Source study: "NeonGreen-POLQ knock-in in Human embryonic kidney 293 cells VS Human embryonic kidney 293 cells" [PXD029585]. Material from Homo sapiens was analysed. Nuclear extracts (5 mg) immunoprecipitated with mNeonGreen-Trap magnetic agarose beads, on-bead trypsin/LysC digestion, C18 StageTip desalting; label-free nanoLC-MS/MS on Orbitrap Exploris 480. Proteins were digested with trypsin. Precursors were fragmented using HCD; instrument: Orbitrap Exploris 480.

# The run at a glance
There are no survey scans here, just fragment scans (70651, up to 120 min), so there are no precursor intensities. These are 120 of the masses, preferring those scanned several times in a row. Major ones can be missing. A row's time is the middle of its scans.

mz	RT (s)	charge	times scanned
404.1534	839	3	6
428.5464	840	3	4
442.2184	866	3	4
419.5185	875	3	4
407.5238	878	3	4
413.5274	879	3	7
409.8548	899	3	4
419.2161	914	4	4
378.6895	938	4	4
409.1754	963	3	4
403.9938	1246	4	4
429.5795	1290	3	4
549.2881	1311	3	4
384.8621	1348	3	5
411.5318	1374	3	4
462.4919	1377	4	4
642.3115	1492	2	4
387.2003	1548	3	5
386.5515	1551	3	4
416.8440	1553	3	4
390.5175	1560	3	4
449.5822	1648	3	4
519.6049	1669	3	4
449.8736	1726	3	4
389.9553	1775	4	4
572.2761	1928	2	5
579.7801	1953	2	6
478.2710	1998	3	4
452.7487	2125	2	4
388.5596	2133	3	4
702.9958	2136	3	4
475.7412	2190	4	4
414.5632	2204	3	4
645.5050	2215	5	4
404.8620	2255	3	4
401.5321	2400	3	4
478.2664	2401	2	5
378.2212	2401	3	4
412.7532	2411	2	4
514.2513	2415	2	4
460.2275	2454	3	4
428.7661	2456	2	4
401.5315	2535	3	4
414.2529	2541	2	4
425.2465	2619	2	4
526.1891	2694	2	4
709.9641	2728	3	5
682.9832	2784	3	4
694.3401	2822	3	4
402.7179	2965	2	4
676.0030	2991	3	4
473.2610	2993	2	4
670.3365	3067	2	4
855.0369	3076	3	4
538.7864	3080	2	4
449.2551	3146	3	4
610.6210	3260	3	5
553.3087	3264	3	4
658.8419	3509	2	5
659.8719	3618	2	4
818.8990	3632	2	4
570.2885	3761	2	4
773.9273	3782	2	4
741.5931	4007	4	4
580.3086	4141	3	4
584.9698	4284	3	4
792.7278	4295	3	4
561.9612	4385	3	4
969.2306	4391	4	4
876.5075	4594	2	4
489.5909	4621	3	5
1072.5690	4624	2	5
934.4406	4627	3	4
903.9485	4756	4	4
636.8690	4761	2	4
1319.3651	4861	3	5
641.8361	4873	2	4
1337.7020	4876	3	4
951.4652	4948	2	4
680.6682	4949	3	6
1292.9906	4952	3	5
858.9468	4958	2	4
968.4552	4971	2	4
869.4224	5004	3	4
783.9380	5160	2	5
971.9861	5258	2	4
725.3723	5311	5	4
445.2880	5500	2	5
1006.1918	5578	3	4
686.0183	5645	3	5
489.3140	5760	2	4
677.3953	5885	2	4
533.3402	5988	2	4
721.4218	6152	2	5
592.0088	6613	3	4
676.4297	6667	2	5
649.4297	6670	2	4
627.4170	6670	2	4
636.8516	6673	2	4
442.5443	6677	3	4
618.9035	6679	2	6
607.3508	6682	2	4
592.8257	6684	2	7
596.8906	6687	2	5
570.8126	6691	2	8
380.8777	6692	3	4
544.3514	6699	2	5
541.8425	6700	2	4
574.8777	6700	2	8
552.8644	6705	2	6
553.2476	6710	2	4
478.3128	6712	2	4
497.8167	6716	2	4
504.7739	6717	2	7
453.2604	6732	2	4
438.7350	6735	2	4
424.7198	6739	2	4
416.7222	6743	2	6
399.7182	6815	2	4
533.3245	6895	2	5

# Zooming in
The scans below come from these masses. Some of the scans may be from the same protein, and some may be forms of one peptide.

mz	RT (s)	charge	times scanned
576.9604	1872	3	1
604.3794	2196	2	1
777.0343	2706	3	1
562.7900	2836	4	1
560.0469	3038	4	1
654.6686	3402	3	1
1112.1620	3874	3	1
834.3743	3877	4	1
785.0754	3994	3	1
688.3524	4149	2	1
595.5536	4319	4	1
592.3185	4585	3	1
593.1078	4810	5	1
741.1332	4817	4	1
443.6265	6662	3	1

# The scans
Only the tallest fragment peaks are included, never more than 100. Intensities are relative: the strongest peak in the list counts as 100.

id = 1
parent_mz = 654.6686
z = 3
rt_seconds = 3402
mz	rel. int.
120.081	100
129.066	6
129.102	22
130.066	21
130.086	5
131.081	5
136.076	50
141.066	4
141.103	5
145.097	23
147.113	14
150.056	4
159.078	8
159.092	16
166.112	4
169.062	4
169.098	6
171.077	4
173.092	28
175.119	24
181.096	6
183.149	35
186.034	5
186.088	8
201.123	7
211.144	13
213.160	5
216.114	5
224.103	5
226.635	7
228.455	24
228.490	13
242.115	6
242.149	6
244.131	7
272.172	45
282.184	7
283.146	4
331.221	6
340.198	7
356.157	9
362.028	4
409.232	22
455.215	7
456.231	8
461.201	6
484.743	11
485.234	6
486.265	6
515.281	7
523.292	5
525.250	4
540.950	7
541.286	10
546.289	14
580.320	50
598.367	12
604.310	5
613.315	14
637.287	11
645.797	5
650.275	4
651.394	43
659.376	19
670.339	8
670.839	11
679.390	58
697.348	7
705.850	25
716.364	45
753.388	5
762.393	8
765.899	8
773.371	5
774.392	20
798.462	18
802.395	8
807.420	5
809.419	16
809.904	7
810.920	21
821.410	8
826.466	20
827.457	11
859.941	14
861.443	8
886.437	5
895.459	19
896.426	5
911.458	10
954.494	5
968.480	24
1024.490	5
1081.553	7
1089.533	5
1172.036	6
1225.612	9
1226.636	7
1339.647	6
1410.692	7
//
Marked peaks: imm. Y at 136.076, a2 at 145.097, y2++ at 166.112, b2 at 173.092, y1 at 175.119, b3 at 244.131, y2 at 331.221, y8++ at 486.265, y12++ at 716.364, y13++ at 765.899, y14++ at 809.419, y15++ at 859.941, y16++ at 895.459, y8-NH3 at 954.494
Likeliest peptide: TAATSVPAYEPLDSLDRR
Probability correct: 90%
Other candidates: n/a

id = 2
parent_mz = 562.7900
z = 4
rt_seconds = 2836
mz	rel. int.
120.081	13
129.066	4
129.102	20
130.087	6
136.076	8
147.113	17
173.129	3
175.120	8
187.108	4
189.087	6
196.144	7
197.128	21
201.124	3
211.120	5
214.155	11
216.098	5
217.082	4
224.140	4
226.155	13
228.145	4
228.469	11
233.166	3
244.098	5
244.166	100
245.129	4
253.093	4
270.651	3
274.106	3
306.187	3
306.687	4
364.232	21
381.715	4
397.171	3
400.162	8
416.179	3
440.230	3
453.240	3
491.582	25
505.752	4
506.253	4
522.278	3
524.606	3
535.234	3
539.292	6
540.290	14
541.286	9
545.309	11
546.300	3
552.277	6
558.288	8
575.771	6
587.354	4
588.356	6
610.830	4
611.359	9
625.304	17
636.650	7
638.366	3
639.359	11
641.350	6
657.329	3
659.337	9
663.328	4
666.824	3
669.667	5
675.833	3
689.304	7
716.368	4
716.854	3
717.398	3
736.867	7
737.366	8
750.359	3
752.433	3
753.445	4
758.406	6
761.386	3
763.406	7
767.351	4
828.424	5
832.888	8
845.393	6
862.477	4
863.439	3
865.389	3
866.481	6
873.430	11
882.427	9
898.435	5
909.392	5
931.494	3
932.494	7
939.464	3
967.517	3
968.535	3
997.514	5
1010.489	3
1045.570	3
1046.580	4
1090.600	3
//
Marked peaks: y1-H2O at 129.102, y1-NH3 at 130.087, y1 at 147.113, a2 at 214.155, b2-H2O at 224.140, y2-H2O at 226.155, y2 at 244.166, b7-H2O++ at 381.715, internal-TAQD at 416.179, y9++ at 505.752, y9++ isotope at 506.253, b10-H2O++ at 545.309, y5 at 558.288, b11-H2O++ at 610.830, y17+++ at 636.650, y6 at 659.337, y18+++ at 669.667, b13-H2O++ at 736.867, b13-NH3++ at 737.366, y7 at 758.406, b7-NH3 at 763.406, b8-NH3 at 862.477, y8 at 873.430, y9 at 1010.489, b10-NH3 at 1090.600
Likeliest peptide: QLVARPDVVEMHDVTAQDPK
Probability correct: 90%
Other candidates: n/a

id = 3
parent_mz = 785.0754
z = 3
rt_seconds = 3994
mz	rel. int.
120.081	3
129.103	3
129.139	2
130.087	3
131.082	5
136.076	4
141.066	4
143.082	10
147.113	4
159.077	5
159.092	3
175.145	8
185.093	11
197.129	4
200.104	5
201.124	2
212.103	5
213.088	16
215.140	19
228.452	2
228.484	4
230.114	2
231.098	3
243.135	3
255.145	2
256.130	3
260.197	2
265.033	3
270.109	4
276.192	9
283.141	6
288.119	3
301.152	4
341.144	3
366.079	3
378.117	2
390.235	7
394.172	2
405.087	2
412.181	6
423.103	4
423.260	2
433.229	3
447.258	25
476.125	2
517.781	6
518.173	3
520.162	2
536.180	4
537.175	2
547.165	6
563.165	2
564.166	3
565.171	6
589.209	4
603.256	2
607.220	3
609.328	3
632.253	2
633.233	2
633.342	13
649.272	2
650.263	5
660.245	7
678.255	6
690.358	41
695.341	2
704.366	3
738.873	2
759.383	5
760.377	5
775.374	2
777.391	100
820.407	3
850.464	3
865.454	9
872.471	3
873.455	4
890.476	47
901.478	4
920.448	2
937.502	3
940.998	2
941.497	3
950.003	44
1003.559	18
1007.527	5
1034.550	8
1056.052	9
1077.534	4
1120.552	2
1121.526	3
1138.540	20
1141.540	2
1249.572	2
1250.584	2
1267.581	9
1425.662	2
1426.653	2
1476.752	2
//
Marked peaks: y1-H2O at 129.103, y1-NH3 at 130.087, imm. Y at 136.076, y1 at 147.113, a2 at 215.140, b2 at 243.135, y2 at 260.197, y3 at 423.260, y10++ at 517.781, y5 at 609.328, y20+++ at 704.366, y8 at 850.464, y17++ at 901.478, y9 at 937.502, y18-H2O++ at 940.998, y18-NH3++ at 941.497, y18++ at 950.003, y19++ at 1007.527, y10 at 1034.550, y20++ at 1056.052
Likeliest peptide: ELPDPSQRPLGEPSAGLGEYLK
Probability correct: 99%
Other candidates: n/a

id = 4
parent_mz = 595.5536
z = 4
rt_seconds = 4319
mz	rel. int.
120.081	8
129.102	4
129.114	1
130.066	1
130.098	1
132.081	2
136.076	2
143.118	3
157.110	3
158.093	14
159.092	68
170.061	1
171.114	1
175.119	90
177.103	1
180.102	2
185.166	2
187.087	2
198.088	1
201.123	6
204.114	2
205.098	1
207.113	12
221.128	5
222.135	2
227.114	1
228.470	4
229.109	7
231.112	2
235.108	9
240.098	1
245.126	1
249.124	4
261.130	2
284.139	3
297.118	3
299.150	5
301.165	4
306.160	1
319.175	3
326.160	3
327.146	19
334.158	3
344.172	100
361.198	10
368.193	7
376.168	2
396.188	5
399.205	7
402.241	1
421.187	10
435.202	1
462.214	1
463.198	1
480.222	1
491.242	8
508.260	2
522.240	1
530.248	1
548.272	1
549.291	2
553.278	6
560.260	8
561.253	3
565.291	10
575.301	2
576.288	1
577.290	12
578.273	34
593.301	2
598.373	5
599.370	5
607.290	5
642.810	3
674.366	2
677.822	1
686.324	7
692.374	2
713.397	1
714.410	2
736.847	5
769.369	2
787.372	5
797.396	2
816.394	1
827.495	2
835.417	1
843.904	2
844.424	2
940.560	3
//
Marked peaks: -
Likeliest peptide: no confident match

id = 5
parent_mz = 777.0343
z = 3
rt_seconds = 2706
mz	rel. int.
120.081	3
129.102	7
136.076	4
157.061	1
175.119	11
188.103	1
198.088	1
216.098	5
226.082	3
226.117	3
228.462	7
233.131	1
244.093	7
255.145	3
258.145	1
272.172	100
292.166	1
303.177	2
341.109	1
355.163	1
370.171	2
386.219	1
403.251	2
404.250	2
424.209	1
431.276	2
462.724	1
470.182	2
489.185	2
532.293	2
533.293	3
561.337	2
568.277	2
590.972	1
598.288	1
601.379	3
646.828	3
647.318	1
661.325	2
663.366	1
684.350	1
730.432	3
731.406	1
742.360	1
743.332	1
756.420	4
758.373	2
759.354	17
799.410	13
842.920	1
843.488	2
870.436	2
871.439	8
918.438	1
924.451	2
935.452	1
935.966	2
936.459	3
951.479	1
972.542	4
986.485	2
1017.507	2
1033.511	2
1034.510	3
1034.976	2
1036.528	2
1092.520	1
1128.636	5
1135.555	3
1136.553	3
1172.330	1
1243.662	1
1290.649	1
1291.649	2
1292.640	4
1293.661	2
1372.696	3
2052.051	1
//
Marked peaks: y1 at 175.119, a2 at 216.098, b2-H2O at 226.082, b2 at 244.093, y2 at 303.177, b3-NH3 at 341.109, internal-PQE at 355.163, internal-GSPQ at 370.171, y3 at 431.276, y5 at 601.379, y6 at 730.432, y14++ at 799.410, y15++ at 842.920, y16++ at 871.439, y17++ at 935.966, y17++ isotope at 936.459, y8 at 972.542, y18++ at 986.485, y19-H2O++ at 1034.510, y19-NH3++ at 1034.976, y10 at 1128.636, y11 at 1243.662, y12 at 1372.696
Likeliest peptide: NENTEGSPQEDGVELEGLKQR
Probability correct: 99%
Other candidates: n/a

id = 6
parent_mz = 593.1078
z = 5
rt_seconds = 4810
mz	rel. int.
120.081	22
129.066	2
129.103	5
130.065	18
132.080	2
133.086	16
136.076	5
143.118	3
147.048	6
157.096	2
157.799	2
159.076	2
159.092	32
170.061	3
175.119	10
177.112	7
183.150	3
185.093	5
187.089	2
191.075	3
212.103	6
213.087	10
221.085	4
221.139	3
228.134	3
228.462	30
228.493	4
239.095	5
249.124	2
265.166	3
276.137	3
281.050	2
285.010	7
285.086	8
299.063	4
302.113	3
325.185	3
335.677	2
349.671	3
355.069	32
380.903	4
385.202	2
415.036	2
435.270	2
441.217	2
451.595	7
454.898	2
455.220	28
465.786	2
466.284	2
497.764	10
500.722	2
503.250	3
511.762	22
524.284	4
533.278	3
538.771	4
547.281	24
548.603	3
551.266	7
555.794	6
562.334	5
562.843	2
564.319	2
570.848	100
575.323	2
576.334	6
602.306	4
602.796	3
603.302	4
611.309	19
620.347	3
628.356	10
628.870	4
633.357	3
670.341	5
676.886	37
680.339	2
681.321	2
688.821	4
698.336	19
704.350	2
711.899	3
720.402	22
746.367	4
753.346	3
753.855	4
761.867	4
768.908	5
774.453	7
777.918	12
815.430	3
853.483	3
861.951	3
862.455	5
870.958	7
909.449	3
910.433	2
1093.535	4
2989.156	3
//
Marked peaks: imm. F at 120.081, internal-SP-CO at 157.096, imm. W at 159.092, y1 at 175.119, internal-SP at 185.093, internal-PN at 212.103, internal-PD at 213.087, internal-NL at 228.134, b4++ at 276.137, internal-WD at 302.113, internal-PNL at 325.185, b5++ at 349.671, y9+++ at 380.903, y3 at 435.270, y11+++ at 451.595, b7++ at 455.220, y7++ at 465.786, y7++ isotope at 466.284, b8-NH3++ at 503.250, b8++ at 511.762, internal-PNLAQ at 524.284, b9-NH3++ at 538.771, b9++ at 547.281, b4 at 551.266, y9-NH3++ at 562.334, y4 at 564.319, y9++ at 570.848, b10-H2O++ at 602.306, b10-NH3++ at 602.796, b10-NH3++ isotope at 603.302, b10++ at 611.309, y10++ at 628.356, a5 at 670.341, y11++ at 676.886, b5-NH3 at 681.321, b5 at 698.336, b11++ at 704.350, y12-NH3++ at 711.899, y12++ at 720.402, b12-NH3++ at 753.346, b12++ at 761.867, y13-H2O++ at 768.908, y6 at 774.453, y13++ at 777.918, y14-H2O++ at 861.951, y14-NH3++ at 862.455, y14++ at 870.958
Likeliest peptide: QREHFPNLAQWDSPDPLRPLEFLR
Probability correct: 99%
Other candidates: n/a

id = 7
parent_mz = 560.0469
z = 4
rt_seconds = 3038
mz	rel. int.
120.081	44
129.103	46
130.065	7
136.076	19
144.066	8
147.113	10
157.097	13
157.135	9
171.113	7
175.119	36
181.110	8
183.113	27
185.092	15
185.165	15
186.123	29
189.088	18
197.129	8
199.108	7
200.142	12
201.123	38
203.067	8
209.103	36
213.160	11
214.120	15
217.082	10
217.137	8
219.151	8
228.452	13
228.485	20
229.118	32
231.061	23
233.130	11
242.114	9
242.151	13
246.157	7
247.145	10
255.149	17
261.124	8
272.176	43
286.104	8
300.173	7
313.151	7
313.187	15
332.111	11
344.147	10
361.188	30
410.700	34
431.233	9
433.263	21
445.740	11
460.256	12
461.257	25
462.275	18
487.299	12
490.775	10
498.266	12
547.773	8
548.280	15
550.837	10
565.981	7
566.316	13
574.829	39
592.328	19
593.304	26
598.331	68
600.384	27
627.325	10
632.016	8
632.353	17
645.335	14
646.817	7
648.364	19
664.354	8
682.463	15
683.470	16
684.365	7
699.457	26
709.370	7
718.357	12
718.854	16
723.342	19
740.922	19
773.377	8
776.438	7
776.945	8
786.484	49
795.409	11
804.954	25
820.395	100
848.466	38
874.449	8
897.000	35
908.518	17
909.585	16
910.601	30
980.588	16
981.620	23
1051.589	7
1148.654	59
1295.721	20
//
Marked peaks: imm. F at 120.081, y1 at 175.119, a2 at 201.123, b2 at 229.118, internal-PSG at 242.114, y2 at 246.157, internal-PSGA at 313.151, internal-QLA at 313.187, internal-DDT at 332.111, b3 at 344.147, y8++ at 462.275, y4 at 487.299, internal-PSGAGK at 498.266, y17+++ at 565.981, y11-NH3++ at 566.316, y11++ at 574.829, y18+++ at 598.331, y5 at 600.384, y19+++ at 632.016, y19+++ isotope at 632.353, y12++ at 648.364, y6 at 699.457, y14++ at 740.922, y15++ at 776.438, y15++ isotope at 776.945, y7 at 786.484, y16++ at 804.954, y17++ at 848.466, y18++ at 897.000, y10 at 1051.589, y11 at 1148.654, y12 at 1295.721
Likeliest peptide: LDDTPSGAGKFPAGHSVIQLAR
Probability correct: 99%
Other candidates: n/a

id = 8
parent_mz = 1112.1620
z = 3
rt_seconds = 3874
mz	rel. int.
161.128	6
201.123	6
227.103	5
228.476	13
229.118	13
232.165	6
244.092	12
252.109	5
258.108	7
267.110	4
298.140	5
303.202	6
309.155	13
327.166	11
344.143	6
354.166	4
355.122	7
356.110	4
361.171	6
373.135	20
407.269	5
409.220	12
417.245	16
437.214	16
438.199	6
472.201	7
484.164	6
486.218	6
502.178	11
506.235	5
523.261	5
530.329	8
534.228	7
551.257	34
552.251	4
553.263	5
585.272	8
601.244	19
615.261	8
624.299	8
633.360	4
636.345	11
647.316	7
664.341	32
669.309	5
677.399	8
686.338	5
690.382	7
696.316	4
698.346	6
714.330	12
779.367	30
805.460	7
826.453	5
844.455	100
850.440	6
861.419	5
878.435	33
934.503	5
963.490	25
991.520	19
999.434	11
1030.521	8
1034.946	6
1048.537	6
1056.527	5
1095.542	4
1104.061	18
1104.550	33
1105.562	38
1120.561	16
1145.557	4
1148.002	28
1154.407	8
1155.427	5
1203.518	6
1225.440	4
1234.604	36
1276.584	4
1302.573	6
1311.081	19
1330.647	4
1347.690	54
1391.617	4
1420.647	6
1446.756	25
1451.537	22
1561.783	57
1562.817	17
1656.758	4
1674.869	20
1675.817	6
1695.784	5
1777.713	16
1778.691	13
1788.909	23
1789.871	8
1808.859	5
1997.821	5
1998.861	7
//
Marked peaks: a2 at 201.123, b2 at 229.118, internal-PEA at 298.140, internal-PGGP at 309.155, internal-PTQ at 327.166, b3 at 344.143, internal-EDQ-H2O at 355.122, internal-EDQ at 373.135, y3 at 407.269, internal-PGGPE at 438.199, b4 at 472.201, internal-DQEL at 486.218, internal-EDQE at 502.178, internal-PTQPE at 553.263, b5 at 601.244, internal-PTQPEA at 624.299, y5 at 633.360, a6 at 686.338, y6 at 690.382, y13++ at 696.316, b6 at 714.330, y8-H2O at 826.453, y8 at 844.455, y18++ at 999.434, y10 at 1030.521, y19++ at 1034.946, y11 at 1145.557, y21++ at 1148.002, y22-NH3++ at 1203.518, y12 at 1276.584, y24-NH3++ at 1302.573, y24++ at 1311.081, y13 at 1391.617, y15 at 1656.758, y18 at 1997.821
Likeliest peptide: VEDQELPTQPEAPDEHQDMDADPGGPEFLK
Probability correct: 99%
Other candidates: n/a

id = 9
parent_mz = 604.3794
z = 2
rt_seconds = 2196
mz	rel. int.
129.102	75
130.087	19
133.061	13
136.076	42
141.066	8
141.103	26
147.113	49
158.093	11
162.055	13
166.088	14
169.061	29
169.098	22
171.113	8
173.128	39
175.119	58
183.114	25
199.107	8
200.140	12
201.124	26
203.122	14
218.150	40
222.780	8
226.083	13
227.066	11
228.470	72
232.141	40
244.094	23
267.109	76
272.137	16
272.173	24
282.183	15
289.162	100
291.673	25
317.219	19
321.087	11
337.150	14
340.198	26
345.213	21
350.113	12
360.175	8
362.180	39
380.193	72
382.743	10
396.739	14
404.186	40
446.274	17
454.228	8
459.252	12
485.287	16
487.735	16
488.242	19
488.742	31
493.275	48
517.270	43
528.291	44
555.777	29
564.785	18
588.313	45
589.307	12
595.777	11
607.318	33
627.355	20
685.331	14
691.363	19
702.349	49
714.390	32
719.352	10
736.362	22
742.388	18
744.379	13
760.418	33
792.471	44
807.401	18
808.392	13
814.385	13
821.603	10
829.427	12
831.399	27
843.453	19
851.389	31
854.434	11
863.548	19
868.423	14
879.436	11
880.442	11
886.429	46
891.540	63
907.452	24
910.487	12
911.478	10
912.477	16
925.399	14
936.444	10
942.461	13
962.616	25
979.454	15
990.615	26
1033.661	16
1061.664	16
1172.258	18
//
Marked peaks: y1-H2O at 129.102, y1-NH3 at 130.087, y1 at 147.113, y2-H2O at 200.140, y2-NH3 at 201.124, y2 at 218.150, b5++ at 291.673, y3 at 317.219, b6++ at 340.198, b7++ at 396.739, b8++ at 446.274, b4 at 485.287, b7 at 792.471, a8 at 863.548, b8 at 891.540, a9 at 962.616, b9 at 990.615, b10 at 1061.664
Likeliest peptide: RLSQPPLVVAK
Probability correct: 99%
Other candidates: n/a
Further peaks fit a co-eluting peptide: HEIINEDQENAIDNR [z=3] - y1 at 175.119, b2 at 267.109, y2 at 289.162, b3 at 380.193, b4 at 493.275, y4 at 517.270, y5 at 588.313, b5 at 607.318, y6 at 702.349, b6 at 736.362, y7 at 831.399, b7 at 851.389, b8 at 979.454

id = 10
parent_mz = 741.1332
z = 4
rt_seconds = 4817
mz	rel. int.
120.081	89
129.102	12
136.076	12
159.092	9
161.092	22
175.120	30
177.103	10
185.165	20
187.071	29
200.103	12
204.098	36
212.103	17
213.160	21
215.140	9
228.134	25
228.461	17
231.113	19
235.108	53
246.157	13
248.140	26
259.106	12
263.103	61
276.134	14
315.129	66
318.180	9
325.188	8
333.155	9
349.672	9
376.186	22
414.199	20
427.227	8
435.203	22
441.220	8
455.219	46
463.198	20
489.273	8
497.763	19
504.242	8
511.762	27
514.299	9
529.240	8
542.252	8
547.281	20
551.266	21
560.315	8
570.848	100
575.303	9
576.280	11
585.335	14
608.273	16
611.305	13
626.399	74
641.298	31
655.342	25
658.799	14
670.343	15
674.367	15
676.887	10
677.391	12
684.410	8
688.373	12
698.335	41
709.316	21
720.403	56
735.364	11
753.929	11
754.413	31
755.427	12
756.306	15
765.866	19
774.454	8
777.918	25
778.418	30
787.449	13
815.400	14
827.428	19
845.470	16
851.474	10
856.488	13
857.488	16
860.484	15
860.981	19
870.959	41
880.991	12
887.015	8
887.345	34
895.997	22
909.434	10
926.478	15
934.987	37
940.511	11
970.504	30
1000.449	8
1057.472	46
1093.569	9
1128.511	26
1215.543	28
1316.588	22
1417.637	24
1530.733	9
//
Same neutral mass as scan 6, in a different charge state and at about the same time. Shared peaks include scan 6's b10++, y1, y6, y9++, y11++, y12++, y13++ and y14++.
Marked peaks: imm. F at 120.081, imm. W at 159.092, y1 at 175.120, b4++ at 276.134, internal-PNL at 325.188, b5++ at 349.672, internal-NLAQ at 427.227, b7++ at 455.219, b8++ at 511.762, b9++ at 547.281, b4 at 551.266, y9++ at 570.848, b10++ at 611.305, a5 at 670.343, y11++ at 676.887, y5 at 677.391, b5 at 698.335, y12++ at 720.403, y6 at 774.454, y13++ at 777.918, y13++ isotope at 778.418, y14++ at 870.959, b7 at 909.434, y15-NH3++ at 926.478, y15++ at 934.987, y16++ at 970.504
Likeliest peptide: QREHFPNLAQWDSPDPLRPLEFLR
Probability correct: 98%
Other candidates: n/a
Further peaks fit a co-eluting peptide: QFGFIVLTTSAGIMDHEEAR [z=3] - y2 at 246.157, b3 at 333.155, y4 at 504.242, y5 at 641.298, y8 at 1000.449, y9 at 1057.472, y10 at 1128.511, y11 at 1215.543, y12 at 1316.588, y13 at 1417.637

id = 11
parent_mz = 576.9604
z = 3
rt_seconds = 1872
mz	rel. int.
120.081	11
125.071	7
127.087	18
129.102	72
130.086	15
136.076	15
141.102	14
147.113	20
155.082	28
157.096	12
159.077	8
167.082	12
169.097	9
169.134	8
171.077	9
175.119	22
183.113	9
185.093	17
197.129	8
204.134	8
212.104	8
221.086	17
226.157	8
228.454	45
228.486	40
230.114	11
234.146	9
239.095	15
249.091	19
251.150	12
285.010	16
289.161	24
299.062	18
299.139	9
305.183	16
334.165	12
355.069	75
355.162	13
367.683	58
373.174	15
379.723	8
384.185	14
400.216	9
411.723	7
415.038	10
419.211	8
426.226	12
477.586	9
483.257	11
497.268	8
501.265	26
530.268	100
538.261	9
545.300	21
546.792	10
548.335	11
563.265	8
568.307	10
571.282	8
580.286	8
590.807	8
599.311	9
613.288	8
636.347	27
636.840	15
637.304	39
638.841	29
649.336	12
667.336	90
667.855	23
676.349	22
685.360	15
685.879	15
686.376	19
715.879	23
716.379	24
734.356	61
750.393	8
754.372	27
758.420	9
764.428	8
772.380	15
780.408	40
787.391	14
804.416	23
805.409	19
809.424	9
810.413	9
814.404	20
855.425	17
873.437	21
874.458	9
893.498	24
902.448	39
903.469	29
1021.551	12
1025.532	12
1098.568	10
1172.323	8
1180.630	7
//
Marked peaks: imm. F at 120.081, y1 at 175.119, a2 at 230.114, y8++ at 367.683, y11++ at 501.265, b11++ at 546.792, y6-NH3 at 563.265, precursor-NH3+++ at 571.282, y6 at 580.286, b6-H2O at 613.288, y7 at 637.304, y8 at 734.356, y9-H2O at 787.391, y9 at 805.409, b8-H2O at 809.424, y10 at 902.448, y12 at 1098.568
Likeliest peptide: QEASSKPVPAPGGGGFSR
Probability correct: 90%
Other candidates: n/a
Further peaks fit a co-eluting peptide: KPSSTPSSTPGPSAQIIHPSNGR [z=4] - b2 at 226.157, b4 at 400.216, y5 at 530.268, b8 at 772.380, y7 at 780.408, b9 at 873.437, y8 at 893.498, y9 at 1021.551

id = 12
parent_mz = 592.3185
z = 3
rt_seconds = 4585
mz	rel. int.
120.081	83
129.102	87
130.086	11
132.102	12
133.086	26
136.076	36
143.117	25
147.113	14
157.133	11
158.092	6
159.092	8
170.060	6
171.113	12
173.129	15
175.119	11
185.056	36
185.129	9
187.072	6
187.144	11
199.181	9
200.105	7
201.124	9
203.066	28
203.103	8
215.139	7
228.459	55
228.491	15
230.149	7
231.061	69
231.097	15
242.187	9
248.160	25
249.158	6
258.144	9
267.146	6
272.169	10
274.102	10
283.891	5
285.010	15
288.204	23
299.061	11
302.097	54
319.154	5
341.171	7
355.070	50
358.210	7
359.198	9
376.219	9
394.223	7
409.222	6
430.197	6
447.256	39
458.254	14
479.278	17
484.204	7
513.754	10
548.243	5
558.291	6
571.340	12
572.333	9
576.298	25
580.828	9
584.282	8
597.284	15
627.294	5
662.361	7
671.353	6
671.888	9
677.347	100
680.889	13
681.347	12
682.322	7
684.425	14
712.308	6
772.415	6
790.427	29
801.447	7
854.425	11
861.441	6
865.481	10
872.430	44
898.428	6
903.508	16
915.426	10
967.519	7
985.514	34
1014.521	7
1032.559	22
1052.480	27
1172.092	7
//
Marked peaks: y1-H2O at 129.102, y1-NH3 at 130.086, y1 at 147.113, internal-AL-CO at 157.133, internal-LS-CO at 173.129, internal-AL at 185.129, internal-DA at 187.072, internal-IT-CO at 187.144, internal-AQ at 200.105, internal-LS at 201.124, a2 at 203.066, internal-TE-CO at 203.103, internal-IT at 215.139, y2-H2O at 230.149, b2 at 231.061, internal-TE at 231.097, internal-LK at 242.187, y2 at 248.160, internal-KE at 258.144, a3 at 274.102, b3 at 302.097, y3-H2O at 358.210, y3-NH3 at 359.198, y3 at 376.219, y4 at 447.256, b5-H2O at 484.204, y5-H2O at 558.291, y5 at 576.298, y10++ at 580.828, b6-H2O at 597.284, y12-H2O++ at 671.888, y6 at 677.347, y12++ at 680.889, y7-H2O at 772.415, y7 at 790.427, b8-H2O at 854.425, b8 at 872.430, y8 at 903.508, b9-H2O at 967.519, b9 at 985.514, y9 at 1032.559
Likeliest peptide: DDALSLKELITEAQTK
Probability correct: 99%
Other candidates: n/a

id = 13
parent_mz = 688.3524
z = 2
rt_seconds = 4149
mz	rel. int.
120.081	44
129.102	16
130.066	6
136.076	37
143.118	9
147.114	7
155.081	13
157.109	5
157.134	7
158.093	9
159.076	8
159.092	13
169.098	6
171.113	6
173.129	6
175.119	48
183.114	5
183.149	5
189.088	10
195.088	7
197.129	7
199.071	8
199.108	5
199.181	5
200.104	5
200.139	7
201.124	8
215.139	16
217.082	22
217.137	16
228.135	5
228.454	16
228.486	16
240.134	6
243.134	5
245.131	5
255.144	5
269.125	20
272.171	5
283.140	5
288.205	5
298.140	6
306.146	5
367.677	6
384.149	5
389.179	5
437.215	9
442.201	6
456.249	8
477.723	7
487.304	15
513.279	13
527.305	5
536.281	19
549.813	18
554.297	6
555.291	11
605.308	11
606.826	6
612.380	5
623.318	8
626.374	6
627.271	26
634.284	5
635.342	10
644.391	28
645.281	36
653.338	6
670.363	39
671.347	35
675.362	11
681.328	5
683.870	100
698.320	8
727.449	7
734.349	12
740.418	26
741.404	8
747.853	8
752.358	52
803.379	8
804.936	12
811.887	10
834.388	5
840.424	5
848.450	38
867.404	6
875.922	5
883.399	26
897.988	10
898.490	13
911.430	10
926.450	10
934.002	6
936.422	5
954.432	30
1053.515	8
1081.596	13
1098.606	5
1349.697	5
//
Marked peaks: -
Likeliest peptide: none found
Part of the spectrum fits: HGLEVSEMAVSELPGNPNAVWTVRR [z=4] - y1 at 175.119, b2 at 195.088, b4 at 437.215, b5 at 536.281, b6 at 623.318, b7 at 752.358, b8 at 883.399, b9 at 954.432

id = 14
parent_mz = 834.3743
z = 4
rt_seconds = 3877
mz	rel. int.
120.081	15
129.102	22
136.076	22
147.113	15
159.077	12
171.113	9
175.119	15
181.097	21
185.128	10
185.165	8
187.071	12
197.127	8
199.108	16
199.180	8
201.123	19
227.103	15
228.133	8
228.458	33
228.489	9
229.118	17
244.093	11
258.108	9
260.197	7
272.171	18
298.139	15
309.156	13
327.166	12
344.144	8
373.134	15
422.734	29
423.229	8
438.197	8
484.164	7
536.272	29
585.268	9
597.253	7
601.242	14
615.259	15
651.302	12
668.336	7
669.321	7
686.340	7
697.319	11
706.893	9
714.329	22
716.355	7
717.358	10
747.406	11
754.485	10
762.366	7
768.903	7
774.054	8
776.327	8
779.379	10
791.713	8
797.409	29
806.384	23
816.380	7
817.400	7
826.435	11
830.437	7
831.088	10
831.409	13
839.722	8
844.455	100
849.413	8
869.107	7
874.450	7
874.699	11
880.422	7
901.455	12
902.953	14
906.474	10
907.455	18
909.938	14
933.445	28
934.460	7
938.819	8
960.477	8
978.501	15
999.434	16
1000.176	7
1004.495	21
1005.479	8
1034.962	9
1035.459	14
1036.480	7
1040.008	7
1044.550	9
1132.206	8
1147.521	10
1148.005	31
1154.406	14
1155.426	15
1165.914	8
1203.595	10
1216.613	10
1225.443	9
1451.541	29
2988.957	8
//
Same neutral mass as scan 8, at another charge and at about the same time. Shared peaks include scan 8's b2, b3, b5, b6, y8, y18++, y19++ and y21++.
Marked peaks: imm. F at 120.081, y1-H2O at 129.102, y1 at 147.113, a2 at 201.123, b2 at 229.118, y2 at 260.197, internal-PEA at 298.139, internal-PGGP at 309.156, internal-PTQ at 327.166, b3 at 344.144, internal-EDQ at 373.134, y8++ at 422.734, internal-PGGPE at 438.197, internal-PGGPEF at 585.268, b5 at 601.242, a6 at 686.340, b6 at 714.329, y7 at 747.406, y8-H2O at 826.435, y8 at 844.455, y18++ at 999.434, y19++ at 1034.962, y19++ isotope at 1035.459, y21++ at 1148.005
Likeliest peptide: VEDQELPTQPEAPDEHQDMDADPGGPEFLK
Probability correct: 90%
Other candidates: n/a

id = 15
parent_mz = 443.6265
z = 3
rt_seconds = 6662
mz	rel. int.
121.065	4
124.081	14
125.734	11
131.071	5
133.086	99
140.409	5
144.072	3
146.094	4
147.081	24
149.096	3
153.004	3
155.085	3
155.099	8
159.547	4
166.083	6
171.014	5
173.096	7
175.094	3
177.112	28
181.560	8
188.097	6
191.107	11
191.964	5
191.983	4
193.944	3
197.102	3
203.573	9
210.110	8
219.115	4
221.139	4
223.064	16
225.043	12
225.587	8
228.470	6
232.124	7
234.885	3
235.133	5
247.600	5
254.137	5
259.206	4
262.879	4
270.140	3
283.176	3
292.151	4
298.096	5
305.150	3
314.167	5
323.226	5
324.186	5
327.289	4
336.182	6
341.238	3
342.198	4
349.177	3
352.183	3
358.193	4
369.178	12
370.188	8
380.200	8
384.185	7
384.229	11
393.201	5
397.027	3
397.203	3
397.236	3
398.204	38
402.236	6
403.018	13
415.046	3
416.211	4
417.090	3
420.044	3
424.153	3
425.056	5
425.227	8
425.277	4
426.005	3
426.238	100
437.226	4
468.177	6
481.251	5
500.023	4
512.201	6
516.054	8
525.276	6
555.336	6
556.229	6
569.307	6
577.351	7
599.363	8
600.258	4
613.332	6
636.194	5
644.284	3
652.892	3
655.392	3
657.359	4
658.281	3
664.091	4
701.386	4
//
Marked peaks: -
Likeliest peptide: not identified

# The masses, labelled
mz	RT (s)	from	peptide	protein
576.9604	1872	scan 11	QEASSKPVPAPGGGGFSR	ZNF516
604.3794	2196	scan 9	RLSQPPLVVAK	TET1
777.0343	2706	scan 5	NENTEGSPQEDGVELEGLKQR	TOP2A
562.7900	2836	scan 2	QLVARPDVVEMHDVTAQDPK	SF3B2
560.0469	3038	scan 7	LDDTPSGAGKFPAGHSVIQLAR	CBX8
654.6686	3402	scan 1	TAATSVPAYEPLDSLDRR	RBM15
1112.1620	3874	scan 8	VEDQELPTQPEAPDEHQDMDADPGGPEFLK	FLYWCH1
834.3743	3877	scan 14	VEDQELPTQPEAPDEHQDMDADPGGPEFLK	FLYWCH1
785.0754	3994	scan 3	ELPDPSQRPLGEPSAGLGEYLK	CBX8
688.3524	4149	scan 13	no label	-
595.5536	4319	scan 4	no label	-
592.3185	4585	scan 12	DDALSLKELITEAQTK	NOM1
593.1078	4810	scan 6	QREHFPNLAQWDSPDPLRPLEFLR	FLYWCH1
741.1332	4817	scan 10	QREHFPNLAQWDSPDPLRPLEFLR	FLYWCH1
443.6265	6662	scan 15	no label	-

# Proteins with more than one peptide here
- Scans 3 and 7: 2 peptides of Chromobox protein homolog 8 (CBX8, Q9HC52). These scans cover residues 206-227 and 231-252 of its 389 residues.
- Scans 6, 8, 10 and 14: 2 peptides of FLYWCH-type zinc finger-containing protein 1 (FLYWCH1, Q4VC44). These scans cover residues 394-423 and 579-602 of its 716 residues.